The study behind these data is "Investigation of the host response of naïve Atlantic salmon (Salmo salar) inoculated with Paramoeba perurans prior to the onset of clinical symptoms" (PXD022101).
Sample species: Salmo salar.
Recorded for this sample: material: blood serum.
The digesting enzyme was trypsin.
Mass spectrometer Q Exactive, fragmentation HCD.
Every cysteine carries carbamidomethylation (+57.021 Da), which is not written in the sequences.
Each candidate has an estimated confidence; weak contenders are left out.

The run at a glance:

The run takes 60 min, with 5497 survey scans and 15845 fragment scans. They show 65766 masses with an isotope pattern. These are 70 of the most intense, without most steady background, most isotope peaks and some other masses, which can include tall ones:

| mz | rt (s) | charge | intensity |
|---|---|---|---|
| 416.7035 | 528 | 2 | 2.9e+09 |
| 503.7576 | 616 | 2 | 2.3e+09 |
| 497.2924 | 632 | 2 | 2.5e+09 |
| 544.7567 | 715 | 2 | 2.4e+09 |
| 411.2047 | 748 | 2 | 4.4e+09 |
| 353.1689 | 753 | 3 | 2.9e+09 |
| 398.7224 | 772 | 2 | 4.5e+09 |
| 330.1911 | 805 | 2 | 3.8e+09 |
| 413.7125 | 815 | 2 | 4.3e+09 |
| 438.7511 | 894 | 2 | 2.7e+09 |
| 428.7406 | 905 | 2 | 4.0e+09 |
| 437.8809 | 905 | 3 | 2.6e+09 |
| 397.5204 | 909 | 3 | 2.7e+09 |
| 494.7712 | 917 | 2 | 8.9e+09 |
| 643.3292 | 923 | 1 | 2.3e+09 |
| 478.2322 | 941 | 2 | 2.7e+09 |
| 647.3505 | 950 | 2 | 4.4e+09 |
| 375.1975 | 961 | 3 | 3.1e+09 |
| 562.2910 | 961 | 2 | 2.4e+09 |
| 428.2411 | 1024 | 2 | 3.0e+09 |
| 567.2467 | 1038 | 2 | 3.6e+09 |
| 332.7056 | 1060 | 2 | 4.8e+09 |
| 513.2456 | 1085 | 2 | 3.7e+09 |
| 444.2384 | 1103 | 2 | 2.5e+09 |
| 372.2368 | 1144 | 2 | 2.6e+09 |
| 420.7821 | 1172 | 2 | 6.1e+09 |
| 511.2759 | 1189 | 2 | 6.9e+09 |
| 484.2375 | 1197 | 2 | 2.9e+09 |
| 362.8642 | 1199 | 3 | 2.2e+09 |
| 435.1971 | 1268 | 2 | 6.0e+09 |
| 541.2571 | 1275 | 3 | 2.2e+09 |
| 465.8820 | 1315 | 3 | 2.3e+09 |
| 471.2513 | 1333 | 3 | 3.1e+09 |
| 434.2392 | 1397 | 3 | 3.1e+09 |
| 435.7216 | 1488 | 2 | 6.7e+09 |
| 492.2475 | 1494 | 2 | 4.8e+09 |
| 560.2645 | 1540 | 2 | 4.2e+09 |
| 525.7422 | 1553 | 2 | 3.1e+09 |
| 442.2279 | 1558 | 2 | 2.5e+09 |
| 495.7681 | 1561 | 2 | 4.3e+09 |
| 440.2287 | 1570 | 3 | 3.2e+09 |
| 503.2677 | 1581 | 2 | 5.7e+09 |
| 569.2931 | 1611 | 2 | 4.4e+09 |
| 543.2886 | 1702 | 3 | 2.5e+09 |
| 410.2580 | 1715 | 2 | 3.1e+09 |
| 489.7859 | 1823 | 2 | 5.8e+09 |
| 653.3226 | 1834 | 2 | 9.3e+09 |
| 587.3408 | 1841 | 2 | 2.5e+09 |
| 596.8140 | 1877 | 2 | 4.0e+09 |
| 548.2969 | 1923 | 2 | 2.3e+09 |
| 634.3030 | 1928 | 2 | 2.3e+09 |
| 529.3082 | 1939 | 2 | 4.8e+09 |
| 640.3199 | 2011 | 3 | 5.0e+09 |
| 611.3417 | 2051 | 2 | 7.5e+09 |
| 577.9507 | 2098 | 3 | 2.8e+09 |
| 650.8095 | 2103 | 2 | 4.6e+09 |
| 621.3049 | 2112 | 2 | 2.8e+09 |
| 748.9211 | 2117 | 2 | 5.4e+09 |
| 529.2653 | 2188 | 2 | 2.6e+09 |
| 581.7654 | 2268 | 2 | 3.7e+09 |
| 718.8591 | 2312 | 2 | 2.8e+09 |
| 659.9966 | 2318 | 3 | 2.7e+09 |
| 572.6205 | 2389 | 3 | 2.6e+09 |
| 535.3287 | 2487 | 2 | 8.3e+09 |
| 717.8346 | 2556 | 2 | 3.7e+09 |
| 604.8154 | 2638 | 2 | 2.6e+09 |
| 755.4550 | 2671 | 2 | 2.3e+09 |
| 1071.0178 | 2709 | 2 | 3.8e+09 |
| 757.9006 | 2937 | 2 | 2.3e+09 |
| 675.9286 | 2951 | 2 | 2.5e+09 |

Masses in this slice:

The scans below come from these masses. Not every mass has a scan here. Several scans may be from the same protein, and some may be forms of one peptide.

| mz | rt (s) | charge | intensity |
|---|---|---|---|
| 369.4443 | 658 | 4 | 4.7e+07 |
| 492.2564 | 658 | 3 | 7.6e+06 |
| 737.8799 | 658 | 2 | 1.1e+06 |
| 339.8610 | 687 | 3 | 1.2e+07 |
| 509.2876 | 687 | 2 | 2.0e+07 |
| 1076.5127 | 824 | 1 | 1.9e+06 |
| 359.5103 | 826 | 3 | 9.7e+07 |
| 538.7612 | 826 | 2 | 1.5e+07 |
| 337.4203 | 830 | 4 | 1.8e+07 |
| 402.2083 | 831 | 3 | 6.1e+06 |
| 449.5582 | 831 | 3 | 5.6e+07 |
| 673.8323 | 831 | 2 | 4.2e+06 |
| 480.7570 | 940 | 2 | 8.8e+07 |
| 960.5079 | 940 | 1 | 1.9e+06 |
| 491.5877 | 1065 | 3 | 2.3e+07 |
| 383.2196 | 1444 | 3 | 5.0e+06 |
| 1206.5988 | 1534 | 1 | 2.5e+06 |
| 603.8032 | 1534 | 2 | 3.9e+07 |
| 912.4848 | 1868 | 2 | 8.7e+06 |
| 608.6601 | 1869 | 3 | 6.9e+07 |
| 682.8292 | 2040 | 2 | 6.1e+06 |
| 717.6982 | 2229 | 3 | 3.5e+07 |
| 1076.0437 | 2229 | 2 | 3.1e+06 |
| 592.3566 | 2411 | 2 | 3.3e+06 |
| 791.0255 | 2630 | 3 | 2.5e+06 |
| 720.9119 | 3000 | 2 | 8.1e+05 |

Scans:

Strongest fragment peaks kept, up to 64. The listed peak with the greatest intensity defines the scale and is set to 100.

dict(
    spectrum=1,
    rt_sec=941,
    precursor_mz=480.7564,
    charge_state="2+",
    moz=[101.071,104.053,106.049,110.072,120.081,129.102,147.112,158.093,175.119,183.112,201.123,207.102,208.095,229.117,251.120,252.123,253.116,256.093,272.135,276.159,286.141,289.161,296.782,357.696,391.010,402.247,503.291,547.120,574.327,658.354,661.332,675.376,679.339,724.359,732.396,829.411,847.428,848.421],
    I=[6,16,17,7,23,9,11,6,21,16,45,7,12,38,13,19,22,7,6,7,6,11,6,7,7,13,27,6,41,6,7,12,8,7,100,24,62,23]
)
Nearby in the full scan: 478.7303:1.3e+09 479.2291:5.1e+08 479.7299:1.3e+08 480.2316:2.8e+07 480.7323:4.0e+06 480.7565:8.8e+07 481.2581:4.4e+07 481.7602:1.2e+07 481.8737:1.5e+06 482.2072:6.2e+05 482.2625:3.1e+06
Sequence: IDGTATLNR
Match confidence: probable, 90%
Fragment annotation: {"175.119": "y1", "289.161": "y2", "402.247": "y3", "503.291": "y4", "574.327": "y5", "675.376": "y6", "732.396": "y7", "847.428": "y8", "229.117": "b2", "286.141": "b3", "158.093": "y1-NH3", "272.135": "y2-NH3", "658.354": "y6-NH3", "357.696": "y7-H2O++", "829.411": "y8-H2O", "201.123": "a2"}

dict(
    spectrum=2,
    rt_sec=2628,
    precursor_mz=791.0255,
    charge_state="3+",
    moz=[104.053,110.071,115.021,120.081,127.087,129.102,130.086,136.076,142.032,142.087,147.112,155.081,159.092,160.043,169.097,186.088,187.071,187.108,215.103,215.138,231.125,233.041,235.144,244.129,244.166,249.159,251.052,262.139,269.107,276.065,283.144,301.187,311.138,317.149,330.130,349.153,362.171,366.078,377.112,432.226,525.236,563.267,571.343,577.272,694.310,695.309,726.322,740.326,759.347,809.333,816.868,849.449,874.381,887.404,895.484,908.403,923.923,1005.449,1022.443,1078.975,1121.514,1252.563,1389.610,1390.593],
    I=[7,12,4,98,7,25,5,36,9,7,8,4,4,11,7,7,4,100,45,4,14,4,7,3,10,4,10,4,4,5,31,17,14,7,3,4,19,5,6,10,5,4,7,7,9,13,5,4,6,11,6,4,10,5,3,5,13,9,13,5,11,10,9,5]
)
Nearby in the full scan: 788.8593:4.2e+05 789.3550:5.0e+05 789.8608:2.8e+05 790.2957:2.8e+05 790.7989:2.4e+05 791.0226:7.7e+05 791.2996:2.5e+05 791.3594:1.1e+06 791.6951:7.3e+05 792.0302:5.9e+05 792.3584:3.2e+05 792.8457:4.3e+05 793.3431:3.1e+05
Sequence: DVFYVDDKHMVNVDMMMGPK
Match confidence: secure, 99%
Fragment annotation: {"147.112": "y1", "244.166": "y2", "301.187": "y3", "432.226": "y4", "563.267": "y5", "694.310": "y6", "809.333": "y7", "908.403": "y8", "1022.443": "y9", "1121.514": "y10", "1252.563": "y11", "1389.610": "y12", "695.309": "y12++", "759.347": "y13++", "816.868": "y14++", "874.381": "y15++", "923.923": "y16++", "1005.449": "y17++", "1078.975": "y18++", "215.103": "b2", "362.171": "b3", "525.236": "b4", "129.102": "y1-H2O", "130.086": "y1-NH3", "187.108": "a2", "127.087": "int. GP-CO", "155.081": "int. GP", "244.129": "int. DK", "269.107": "int. HM", "283.144": "int. FY-CO", "311.138": "int. FY", "330.130": "int. VDD", "104.053": "M immonium", "110.071": "H immonium", "120.081": "F immonium", "136.076": "Y immonium"}

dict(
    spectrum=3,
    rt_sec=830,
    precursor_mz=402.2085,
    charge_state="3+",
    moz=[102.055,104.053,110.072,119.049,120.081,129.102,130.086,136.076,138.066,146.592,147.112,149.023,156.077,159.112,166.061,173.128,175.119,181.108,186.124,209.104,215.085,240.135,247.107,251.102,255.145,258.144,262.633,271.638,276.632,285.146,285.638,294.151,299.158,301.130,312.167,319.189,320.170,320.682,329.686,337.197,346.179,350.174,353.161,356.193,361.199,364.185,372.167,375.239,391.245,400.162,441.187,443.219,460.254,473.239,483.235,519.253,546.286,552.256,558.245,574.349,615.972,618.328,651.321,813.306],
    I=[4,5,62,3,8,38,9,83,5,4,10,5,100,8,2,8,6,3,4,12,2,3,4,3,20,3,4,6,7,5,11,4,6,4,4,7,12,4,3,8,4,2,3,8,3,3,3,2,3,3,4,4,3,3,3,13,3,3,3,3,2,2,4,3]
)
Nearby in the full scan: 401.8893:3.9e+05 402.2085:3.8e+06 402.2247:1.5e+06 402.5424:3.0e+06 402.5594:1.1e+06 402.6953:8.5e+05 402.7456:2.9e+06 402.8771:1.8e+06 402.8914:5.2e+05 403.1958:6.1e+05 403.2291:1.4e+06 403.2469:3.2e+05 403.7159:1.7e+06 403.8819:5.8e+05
Sequence: KAHYSVYTVH
Match confidence: secure, 99%
Fragment annotation: {"156.077": "y1", "255.145": "y2", "356.193": "y3", "519.253": "y4", "618.328": "y5", "337.197": "b3", "294.151": "b5++", "138.066": "y1-H2O", "319.189": "b3-H2O", "320.170": "b3-NH3", "483.235": "b4-NH3", "285.146": "b5-H2O++", "285.638": "b5-NH3++", "181.108": "int. AH-CO", "209.104": "int. AH", "251.102": "int. YS", "301.130": "int. HY", "346.179": "int. VYT-H2O", "350.174": "int. YSV", "364.185": "int. VYT", "372.167": "int. AHY", "110.072": "H immonium", "136.076": "Y immonium"}

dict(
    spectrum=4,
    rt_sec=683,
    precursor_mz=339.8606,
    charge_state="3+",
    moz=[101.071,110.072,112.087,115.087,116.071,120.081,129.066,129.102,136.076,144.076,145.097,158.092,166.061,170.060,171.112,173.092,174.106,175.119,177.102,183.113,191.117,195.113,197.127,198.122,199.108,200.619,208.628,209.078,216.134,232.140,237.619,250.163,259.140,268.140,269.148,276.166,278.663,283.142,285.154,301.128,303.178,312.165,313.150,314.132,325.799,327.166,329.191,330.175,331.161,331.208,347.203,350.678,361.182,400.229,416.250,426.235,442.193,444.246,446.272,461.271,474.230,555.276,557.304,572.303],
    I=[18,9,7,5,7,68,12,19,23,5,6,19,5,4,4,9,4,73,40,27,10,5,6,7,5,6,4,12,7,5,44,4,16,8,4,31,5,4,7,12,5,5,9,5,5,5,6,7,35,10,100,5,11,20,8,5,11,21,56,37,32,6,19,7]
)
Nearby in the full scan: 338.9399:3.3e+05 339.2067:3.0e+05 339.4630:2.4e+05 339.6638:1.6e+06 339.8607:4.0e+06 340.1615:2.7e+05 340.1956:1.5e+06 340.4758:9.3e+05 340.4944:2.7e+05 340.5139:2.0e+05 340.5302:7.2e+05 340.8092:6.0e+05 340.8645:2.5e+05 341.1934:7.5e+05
Sequence: KSDLQVATR
Match confidence: secure, 99%
Fragment annotation: {"175.119": "y1", "276.166": "y2", "347.203": "y3", "174.106": "y3++", "446.272": "y4", "216.134": "b2", "331.161": "b3", "444.246": "b4", "572.303": "b5", "158.092": "y1-NH3", "259.140": "y2-NH3", "329.191": "y3-H2O", "330.175": "y3-NH3", "557.304": "y5-NH3", "278.663": "y5-H2O++", "198.122": "b2-H2O", "199.108": "b2-NH3", "313.150": "b3-H2O", "314.132": "b3-NH3", "426.235": "b4-H2O", "555.276": "b5-NH3", "416.250": "a4", "145.097": "int. AT-CO", "171.112": "int. VA", "173.092": "int. AT", "101.071": "Q immonium", "112.087": "R-NH3 immonium"}

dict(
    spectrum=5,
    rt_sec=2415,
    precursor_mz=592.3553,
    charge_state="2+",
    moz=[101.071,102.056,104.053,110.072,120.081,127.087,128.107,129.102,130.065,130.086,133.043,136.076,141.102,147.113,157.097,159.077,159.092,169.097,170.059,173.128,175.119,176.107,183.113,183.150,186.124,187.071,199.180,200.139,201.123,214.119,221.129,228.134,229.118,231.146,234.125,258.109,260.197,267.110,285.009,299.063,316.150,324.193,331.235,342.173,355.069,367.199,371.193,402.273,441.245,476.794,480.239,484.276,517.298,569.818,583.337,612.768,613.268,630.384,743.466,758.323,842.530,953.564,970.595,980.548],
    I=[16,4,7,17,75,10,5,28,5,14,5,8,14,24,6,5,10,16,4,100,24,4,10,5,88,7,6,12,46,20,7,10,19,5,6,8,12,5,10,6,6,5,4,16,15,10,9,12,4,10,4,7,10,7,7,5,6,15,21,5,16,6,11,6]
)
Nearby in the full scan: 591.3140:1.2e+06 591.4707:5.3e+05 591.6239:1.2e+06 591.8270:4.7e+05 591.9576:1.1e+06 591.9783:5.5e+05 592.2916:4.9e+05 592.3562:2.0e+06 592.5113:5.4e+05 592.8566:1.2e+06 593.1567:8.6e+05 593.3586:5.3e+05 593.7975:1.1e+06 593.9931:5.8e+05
Sequence: NVQVLLDAAIK
Match confidence: secure, 99%
Fragment annotation: {"147.113": "y1", "260.197": "y2", "331.235": "y3", "402.273": "y4", "517.298": "y5", "630.384": "y6", "743.466": "y7", "842.530": "y8", "970.595": "y9", "214.119": "b2", "342.173": "b3", "441.245": "b4", "129.102": "y1-H2O", "130.086": "y1-NH3", "953.564": "y9-NH3", "476.794": "y9-H2O++", "186.124": "a2", "258.109": "int. DAA", "371.193": "int. LDAA", "101.071": "Q immonium"}

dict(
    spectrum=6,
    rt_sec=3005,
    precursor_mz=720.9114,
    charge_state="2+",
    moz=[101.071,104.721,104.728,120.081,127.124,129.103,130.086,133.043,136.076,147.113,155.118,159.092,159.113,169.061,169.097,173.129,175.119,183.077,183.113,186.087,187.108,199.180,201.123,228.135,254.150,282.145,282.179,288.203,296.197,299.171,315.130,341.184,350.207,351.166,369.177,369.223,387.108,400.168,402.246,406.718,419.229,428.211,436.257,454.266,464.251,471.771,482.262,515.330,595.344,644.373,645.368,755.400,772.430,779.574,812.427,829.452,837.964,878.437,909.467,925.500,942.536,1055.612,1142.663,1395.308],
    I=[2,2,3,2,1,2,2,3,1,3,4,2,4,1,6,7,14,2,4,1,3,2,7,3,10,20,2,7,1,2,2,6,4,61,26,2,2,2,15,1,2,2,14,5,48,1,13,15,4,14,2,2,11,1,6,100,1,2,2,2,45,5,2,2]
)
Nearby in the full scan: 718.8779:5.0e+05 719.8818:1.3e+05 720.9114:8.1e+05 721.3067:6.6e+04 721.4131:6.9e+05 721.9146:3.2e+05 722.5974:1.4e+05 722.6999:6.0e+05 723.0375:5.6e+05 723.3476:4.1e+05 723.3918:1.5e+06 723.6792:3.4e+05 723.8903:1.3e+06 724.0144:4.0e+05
Sequence: QAVSLLGQEINIR
Match confidence: secure, 99%
Fragment annotation: {"175.119": "y1", "288.203": "y2", "402.246": "y3", "515.330": "y4", "644.373": "y5", "772.430": "y6", "829.452": "y7", "942.536": "y8", "471.771": "y8++", "1055.612": "y9", "299.171": "b3", "755.400": "y6-NH3", "812.427": "y7-NH3", "406.718": "y7-NH3++", "183.077": "b2-NH3", "282.145": "b3-NH3", "369.177": "b4-NH3", "482.262": "b5-NH3", "595.344": "b6-NH3", "909.467": "b9-NH3", "101.071": "a1", "159.113": "int. VS-CO", "169.097": "int. VS-H2O", "173.129": "int. SL-CO", "183.113": "int. SL-H2O", "186.087": "int. GQ", "187.108": "int. VS", "201.123": "int. SL", "228.135": "int. IN", "315.130": "int. GQE", "428.211": "int. LGQE"}

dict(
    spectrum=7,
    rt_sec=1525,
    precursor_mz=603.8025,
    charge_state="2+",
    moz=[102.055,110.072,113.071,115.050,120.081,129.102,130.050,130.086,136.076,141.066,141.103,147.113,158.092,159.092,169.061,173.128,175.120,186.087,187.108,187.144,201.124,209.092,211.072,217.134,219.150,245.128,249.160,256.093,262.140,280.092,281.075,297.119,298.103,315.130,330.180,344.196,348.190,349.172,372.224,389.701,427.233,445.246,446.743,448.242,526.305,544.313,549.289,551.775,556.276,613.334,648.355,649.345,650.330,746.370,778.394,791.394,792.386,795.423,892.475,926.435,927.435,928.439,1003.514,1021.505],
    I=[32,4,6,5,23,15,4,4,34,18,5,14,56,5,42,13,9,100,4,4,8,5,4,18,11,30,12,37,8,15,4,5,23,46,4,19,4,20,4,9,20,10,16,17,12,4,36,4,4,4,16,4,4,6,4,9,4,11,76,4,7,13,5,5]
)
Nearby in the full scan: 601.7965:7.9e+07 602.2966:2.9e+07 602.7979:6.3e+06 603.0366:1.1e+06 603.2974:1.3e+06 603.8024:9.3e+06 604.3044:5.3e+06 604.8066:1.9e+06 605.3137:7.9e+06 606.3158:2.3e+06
Sequence: NAEPFVTVSDK
Match confidence: secure, 99%
Fragment annotation: {"147.113": "y1", "262.140": "y2", "349.172": "y3", "448.242": "y4", "549.289": "y5", "648.355": "y6", "795.423": "y7", "892.475": "y8", "446.743": "y8++", "186.087": "b2", "315.130": "b3", "129.102": "y1-H2O", "130.086": "y1-NH3", "778.394": "y7-NH3", "389.701": "y7-NH3++", "1003.514": "y9-H2O", "169.061": "b2-NH3", "297.119": "b3-H2O", "298.103": "b3-NH3", "928.439": "b9-NH3", "158.092": "a2", "173.128": "int. VT-CO", "187.108": "int. VS", "201.124": "int. VT", "217.134": "int. PF-CO", "245.128": "int. PF", "330.180": "int. FVT-H2O", "344.196": "int. PFV", "348.190": "int. FVT", "445.246": "int. PFVT", "544.313": "int. PFVTV", "102.055": "E immonium", "120.081": "F immonium"}

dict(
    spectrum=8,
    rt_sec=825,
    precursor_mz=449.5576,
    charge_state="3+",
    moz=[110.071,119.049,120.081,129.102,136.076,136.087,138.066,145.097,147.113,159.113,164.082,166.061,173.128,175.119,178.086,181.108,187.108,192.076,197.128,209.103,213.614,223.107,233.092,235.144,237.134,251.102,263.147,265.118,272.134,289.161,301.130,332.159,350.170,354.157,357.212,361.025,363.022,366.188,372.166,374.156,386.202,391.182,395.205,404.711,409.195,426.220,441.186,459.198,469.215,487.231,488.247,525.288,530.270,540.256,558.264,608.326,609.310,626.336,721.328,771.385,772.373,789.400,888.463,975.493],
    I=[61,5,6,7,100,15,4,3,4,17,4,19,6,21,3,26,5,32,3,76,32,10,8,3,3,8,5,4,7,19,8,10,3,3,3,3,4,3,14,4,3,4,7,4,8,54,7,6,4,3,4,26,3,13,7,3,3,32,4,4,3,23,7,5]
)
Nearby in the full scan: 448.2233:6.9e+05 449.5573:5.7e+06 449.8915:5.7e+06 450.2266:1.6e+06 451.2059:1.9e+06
Sequence: AHYSVYTVHNR
Match confidence: secure, 99%
Fragment annotation: {"175.119": "y1", "289.161": "y2", "426.220": "y3", "213.614": "y3++", "525.288": "y4", "263.147": "y4++", "626.336": "y5", "789.400": "y6", "395.205": "y6++", "888.463": "y7", "975.493": "y8", "209.103": "b2", "372.166": "b3", "459.198": "b4", "558.264": "b5", "721.328": "b6", "272.134": "y2-NH3", "409.195": "y3-NH3", "608.326": "y5-H2O", "609.310": "y5-NH3", "771.385": "y6-H2O", "772.373": "y6-NH3", "386.202": "y6-H2O++", "354.157": "b3-H2O", "441.186": "b4-H2O", "540.256": "b5-H2O", "181.108": "a2", "530.270": "a5", "159.113": "int. SV-CO", "187.108": "int. SV", "223.107": "int. YS-CO", "233.092": "int. YS-H2O", "237.134": "int. VH", "251.102": "int. YS", "265.118": "int. YT", "301.130": "int. HY", "332.159": "int. YSV-H2O", "350.170": "int. YSV", "487.231": "int. HYSV", "110.071": "H immonium", "136.076": "Y immonium"}

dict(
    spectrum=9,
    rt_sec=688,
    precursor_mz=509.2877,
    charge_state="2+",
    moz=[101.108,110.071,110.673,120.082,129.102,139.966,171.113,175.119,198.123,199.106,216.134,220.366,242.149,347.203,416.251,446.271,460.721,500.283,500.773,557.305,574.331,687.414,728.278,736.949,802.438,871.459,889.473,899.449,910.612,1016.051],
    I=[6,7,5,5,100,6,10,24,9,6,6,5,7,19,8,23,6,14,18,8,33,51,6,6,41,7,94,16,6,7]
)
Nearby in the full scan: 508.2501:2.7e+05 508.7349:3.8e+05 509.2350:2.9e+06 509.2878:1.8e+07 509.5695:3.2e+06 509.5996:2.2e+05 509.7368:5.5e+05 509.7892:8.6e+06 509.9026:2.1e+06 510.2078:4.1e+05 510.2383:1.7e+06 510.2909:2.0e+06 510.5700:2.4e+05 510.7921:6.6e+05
The same neutral mass as scan 4, at another charge and at about the same time. The peaks in common include scan 4's b2, y1, y3 and y4.
Sequence: KSDLQVATR
Match confidence: secure, 99%
Fragment annotation: {"175.119": "y1", "347.203": "y3", "446.271": "y4", "574.331": "y5", "687.414": "y6", "802.438": "y7", "889.473": "y8", "216.134": "b2", "557.305": "y5-NH3", "871.459": "y8-H2O", "198.123": "b2-H2O", "199.106": "b2-NH3", "101.108": "a1", "500.283": "precursor-H2O++", "500.773": "precursor-NH3++", "171.113": "int. VA", "242.149": "int. LQ"}

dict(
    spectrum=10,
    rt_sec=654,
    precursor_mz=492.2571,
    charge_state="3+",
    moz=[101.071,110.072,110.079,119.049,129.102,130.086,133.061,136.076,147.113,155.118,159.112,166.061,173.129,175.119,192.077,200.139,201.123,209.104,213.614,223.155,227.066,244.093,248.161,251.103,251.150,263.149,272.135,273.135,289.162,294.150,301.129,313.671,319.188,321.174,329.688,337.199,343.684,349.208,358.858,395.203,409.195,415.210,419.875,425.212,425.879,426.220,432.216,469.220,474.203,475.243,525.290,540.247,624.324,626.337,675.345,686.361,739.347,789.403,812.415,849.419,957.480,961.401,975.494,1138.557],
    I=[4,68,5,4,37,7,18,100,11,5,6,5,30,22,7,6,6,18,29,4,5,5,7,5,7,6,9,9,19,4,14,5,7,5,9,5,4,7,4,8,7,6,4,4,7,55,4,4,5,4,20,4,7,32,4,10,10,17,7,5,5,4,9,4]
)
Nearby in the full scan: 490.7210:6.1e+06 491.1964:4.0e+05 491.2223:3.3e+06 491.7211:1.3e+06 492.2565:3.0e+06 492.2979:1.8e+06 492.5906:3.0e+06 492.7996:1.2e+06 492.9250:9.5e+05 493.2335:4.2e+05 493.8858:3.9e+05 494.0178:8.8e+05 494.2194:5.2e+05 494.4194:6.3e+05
Against scan 8, the neutral mass is about 128.10 Da heavier. Shared peaks include that scan's y3, y3++, y4, y4++, y5, y6, y6++ and y8. Shifted by that mass: that scan's b2 to 337.199 (b3 here), b5 to 686.361 (b6 here), b6 to 849.419 (b7 here).
Sequence: KAHYSVYTVHNR
Match confidence: secure, 99%
Fragment annotation: {"175.119": "y1", "289.162": "y2", "426.220": "y3", "213.614": "y3++", "525.290": "y4", "263.149": "y4++", "626.337": "y5", "313.671": "y5++", "789.403": "y6", "395.203": "y6++", "975.494": "y8", "1138.557": "y9", "425.879": "y10+++", "200.139": "b2", "337.199": "b3", "294.150": "b5++", "686.361": "b6", "343.684": "b6++", "849.419": "b7", "425.212": "b7++", "272.135": "y2-NH3", "409.195": "y3-NH3", "957.480": "y8-H2O", "319.188": "b3-H2O", "173.129": "int. TV-CO", "201.123": "int. TV", "209.104": "int. AH", "251.103": "int. YS", "273.135": "int. HY-CO", "301.129": "int. HY", "110.072": "H immonium", "136.076": "Y immonium"}

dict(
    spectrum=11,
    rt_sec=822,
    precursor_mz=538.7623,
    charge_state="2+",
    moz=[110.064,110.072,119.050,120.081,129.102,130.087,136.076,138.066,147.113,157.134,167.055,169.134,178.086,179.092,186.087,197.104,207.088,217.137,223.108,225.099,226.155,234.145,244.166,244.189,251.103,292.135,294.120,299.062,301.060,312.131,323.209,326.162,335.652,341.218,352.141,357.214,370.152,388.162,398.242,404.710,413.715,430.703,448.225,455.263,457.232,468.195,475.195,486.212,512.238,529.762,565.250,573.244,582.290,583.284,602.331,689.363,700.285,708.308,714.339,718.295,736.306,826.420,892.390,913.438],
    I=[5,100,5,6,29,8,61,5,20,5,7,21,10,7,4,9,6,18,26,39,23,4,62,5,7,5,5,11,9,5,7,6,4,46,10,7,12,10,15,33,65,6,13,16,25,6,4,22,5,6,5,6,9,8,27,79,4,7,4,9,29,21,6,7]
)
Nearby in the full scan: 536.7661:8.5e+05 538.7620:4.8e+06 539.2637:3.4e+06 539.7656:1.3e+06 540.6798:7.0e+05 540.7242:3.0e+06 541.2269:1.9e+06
Sequence: YSHSFGGPPK
Match confidence: secure, 99%
Fragment annotation: {"147.113": "y1", "244.166": "y2", "341.218": "y3", "398.242": "y4", "455.263": "y5", "602.331": "y6", "689.363": "y7", "826.420": "y8", "413.715": "y8++", "457.232": "y9++", "251.103": "b2", "388.162": "b3", "475.195": "b4", "736.306": "b7", "129.102": "y1-H2O", "130.087": "y1-NH3", "226.155": "y2-H2O", "323.209": "y3-H2O", "404.710": "y8-H2O++", "448.225": "y9-H2O++", "370.152": "b3-H2O", "718.295": "b7-H2O", "223.108": "a2", "708.308": "a7", "529.762": "precursor-H2O++", "197.104": "int. SH-CO", "207.088": "int. SH-H2O", "225.099": "int. SH", "294.120": "int. SHS-H2O", "312.131": "int. SHS", "110.072": "H immonium", "120.081": "F immonium", "136.076": "Y immonium"}

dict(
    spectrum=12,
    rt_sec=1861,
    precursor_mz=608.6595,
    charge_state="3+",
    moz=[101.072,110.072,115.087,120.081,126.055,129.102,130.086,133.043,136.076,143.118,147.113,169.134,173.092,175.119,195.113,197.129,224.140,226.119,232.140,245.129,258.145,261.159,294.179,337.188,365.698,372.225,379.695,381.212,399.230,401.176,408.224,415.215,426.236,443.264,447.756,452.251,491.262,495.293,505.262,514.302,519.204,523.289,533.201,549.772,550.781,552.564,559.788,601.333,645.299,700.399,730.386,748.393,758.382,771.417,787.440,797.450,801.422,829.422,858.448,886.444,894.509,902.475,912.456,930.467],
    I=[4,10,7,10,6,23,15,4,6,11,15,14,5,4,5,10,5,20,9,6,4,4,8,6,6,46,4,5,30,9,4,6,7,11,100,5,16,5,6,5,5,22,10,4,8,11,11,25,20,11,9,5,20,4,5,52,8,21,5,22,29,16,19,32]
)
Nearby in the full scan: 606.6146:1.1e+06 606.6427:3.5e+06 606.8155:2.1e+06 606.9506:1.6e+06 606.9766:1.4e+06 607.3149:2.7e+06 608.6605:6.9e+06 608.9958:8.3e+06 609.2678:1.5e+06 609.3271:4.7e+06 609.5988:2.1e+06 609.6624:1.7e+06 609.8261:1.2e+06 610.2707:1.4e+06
Sequence: DERPFIATPPVSAAPQK
Match confidence: secure, 99%
Fragment annotation: {"147.113": "y1", "372.225": "y3", "443.264": "y4", "514.302": "y5", "601.333": "y6", "700.399": "y7", "797.450": "y8", "399.230": "y8++", "894.509": "y9", "447.756": "y9++", "401.176": "b3", "645.299": "b5", "758.382": "b6", "379.695": "b6++", "829.422": "b7", "415.215": "b7++", "930.467": "b8", "129.102": "y1-H2O", "130.086": "y1-NH3", "258.145": "y2-NH3", "426.236": "y4-NH3", "912.456": "b8-H2O", "505.262": "b9-H2O++", "730.386": "a6", "801.422": "a7", "902.475": "a8", "169.134": "int. PV-CO", "173.092": "int. AT", "195.113": "int. PP", "197.129": "int. PV", "226.119": "int. PQ", "245.129": "int. PF", "261.159": "int. FI", "294.179": "int. PPV", "381.212": "int. PPVS", "452.251": "int. PPVSA", "523.289": "int. PPVSAA", "101.072": "Q immonium", "120.081": "F immonium"}

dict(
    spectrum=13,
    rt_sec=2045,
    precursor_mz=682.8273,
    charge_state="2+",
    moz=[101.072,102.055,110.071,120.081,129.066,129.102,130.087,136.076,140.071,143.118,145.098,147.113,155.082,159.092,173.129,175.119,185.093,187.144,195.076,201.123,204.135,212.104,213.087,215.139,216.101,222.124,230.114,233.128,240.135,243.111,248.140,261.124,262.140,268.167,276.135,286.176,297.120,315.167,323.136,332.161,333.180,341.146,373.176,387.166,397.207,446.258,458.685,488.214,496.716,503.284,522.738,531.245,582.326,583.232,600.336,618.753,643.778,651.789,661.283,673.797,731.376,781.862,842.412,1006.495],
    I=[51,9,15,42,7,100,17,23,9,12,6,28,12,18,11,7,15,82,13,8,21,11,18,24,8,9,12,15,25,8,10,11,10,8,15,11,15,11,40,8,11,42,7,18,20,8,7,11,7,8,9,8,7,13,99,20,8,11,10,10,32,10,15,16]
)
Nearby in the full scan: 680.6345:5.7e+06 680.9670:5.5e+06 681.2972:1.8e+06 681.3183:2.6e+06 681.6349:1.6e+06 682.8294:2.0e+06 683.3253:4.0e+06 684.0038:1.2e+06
Sequence: ETQFQMPGLEGK
Match confidence: secure, 99%
Fragment annotation: {"147.113": "y1", "204.135": "y2", "333.180": "y3", "446.258": "y4", "503.284": "y5", "600.336": "y6", "731.376": "y7", "1006.495": "y9", "129.102": "y1-H2O", "130.087": "y1-NH3", "315.167": "y3-H2O", "582.326": "y6-H2O", "842.412": "y8-NH3", "213.087": "b2-H2O", "341.146": "b3-H2O", "488.214": "b4-H2O", "102.055": "a1", "268.167": "int. PGL", "397.207": "int. PGLE", "101.072": "Q immonium", "120.081": "F immonium"}

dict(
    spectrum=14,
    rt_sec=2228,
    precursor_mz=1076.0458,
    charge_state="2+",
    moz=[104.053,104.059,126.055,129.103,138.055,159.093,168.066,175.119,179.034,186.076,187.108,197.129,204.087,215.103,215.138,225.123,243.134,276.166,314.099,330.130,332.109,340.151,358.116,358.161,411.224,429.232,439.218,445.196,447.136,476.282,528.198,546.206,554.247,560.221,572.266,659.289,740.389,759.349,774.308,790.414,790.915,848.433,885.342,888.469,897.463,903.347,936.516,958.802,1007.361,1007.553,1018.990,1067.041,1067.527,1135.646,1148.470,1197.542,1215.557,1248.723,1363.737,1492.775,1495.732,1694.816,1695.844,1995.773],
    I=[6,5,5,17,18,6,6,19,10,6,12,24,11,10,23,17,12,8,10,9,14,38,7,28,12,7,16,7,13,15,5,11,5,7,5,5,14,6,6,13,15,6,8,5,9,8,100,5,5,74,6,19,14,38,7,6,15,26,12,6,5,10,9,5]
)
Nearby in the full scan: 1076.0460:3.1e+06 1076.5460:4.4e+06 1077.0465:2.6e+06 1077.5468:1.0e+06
Sequence: EIDVDSEDLKAPVTYSITR
Match confidence: secure, 99%
Fragment annotation: {"175.119": "y1", "276.166": "y2", "476.282": "y4", "740.389": "y6", "936.516": "y8", "1007.553": "y9", "1135.646": "y10", "1248.723": "y11", "1363.737": "y12", "1492.775": "y13", "790.414": "y14++", "897.463": "y16++", "243.134": "b2", "358.161": "b3", "572.266": "b5", "659.289": "b6", "903.347": "b8", "1215.557": "b11", "888.469": "y16-H2O++", "225.123": "b2-H2O", "340.151": "b3-H2O", "439.218": "b4-H2O", "554.247": "b5-H2O", "885.342": "b8-H2O", "1197.542": "b11-H2O", "1495.732": "b14-NH3", "215.138": "a2", "1067.041": "precursor-H2O++", "1067.527": "precursor-NH3++", "187.108": "int. DV-CO", "197.129": "int. PV", "215.103": "int. DV", "314.099": "int. DSE-H2O", "330.130": "int. DVD", "332.109": "int. DSE", "447.136": "int. DSED", "790.915": "y14++ isotope"}

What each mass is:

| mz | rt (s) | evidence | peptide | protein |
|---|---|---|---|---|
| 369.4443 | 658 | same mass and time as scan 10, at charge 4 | KAHYSVYTVHNR | Proteoglycan 4 isoform X1 (A0A1S3PA95) |
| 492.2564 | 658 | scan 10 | KAHYSVYTVHNR | Proteoglycan 4 isoform X1 (A0A1S3PA95) |
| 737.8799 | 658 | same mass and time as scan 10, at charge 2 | KAHYSVYTVHNR | Proteoglycan 4 isoform X1 (A0A1S3PA95) |
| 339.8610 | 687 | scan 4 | KSDLQVATR | Alpha-2-antiplasmin isoform X1 (A0A1S3T0F6) |
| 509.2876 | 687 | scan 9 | KSDLQVATR | Alpha-2-antiplasmin isoform X1 (A0A1S3T0F6) |
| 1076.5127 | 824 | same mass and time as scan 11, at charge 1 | YSHSFGGPPK | Alpha-2-antiplasmin isoform X1 (A0A1S3T0F6) |
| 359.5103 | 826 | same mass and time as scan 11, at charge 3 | YSHSFGGPPK | Alpha-2-antiplasmin isoform X1 (A0A1S3T0F6) |
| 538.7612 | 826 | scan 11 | YSHSFGGPPK | Alpha-2-antiplasmin isoform X1 (A0A1S3T0F6) |
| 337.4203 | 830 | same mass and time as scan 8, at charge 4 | AHYSVYTVHNR | Proteoglycan 4 isoform X1 (A0A1S3PA95) |
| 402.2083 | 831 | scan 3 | KAHYSVYTVH | Proteoglycan 4 isoform X1 (A0A1S3PA95) |
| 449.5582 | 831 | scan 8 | AHYSVYTVHNR | Proteoglycan 4 isoform X1 (A0A1S3PA95) |
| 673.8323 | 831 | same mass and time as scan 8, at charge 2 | AHYSVYTVHNR | Proteoglycan 4 isoform X1 (A0A1S3PA95) |
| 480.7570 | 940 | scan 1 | IDGTATLNR | Apolipoprotein B-100 (A0A1S3M854) |
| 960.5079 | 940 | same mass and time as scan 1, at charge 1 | IDGTATLNR | Apolipoprotein B-100 (A0A1S3M854) |
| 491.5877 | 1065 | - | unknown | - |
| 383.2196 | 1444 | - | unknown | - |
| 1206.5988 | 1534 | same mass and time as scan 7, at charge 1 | NAEPFVTVSDK | Apolipoprotein B-100 (A0A1S3M854) |
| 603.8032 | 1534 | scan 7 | NAEPFVTVSDK | Apolipoprotein B-100 (A0A1S3M854) |
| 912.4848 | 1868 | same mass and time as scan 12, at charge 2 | DERPFIATPPVSAAPQK | Proteoglycan 4 isoform X1 (A0A1S3PA95) |
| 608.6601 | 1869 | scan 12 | DERPFIATPPVSAAPQK | Proteoglycan 4 isoform X1 (A0A1S3PA95) |
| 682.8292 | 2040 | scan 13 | ETQFQMPGLEGK | Apolipoprotein B-100 (A0A1S3M854) |
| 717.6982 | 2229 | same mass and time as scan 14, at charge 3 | EIDVDSEDLKAPVTYSITR | Kininogen-1 (A0A1S3T6N2) |
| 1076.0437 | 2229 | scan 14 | EIDVDSEDLKAPVTYSITR | Kininogen-1 (A0A1S3T6N2) |
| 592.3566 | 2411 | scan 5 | NVQVLLDAAIK | Apolipoprotein B-100 (A0A1S3M854) |
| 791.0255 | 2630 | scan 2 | DVFYVDDKHMVNVDMMMGPK | Alpha-2-antiplasmin isoform X1 (A0A1S3T0F6) |
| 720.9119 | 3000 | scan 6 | QAVSLLGQEINIR | Proteoglycan 4 isoform X1 (A0A1S3PA95) |

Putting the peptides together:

- Scans 1, 5, 7 and 13: 4 peptides of Apolipoprotein B-100 (LOC106571178, A0A1S3M854). These scans cover residues 2845-2853, 3065-3075, 3079-3090 and 3287-3297 of its 3313 residues.
- Scans 2, 4, 9 and 11: 3 peptides of Alpha-2-antiplasmin isoform X1 (LOC106612935, A0A1S3T0F6). These scans cover residues 214-222, 305-324 and 527-536 of its 536 residues.
- Scans 3, 6, 8, 10 and 12: 5 peptides of Proteoglycan 4 isoform X1 (LOC106584136, A0A1S3PA95). These scans cover residues 652-663, 667-679 and 721-737 of its 756 residues.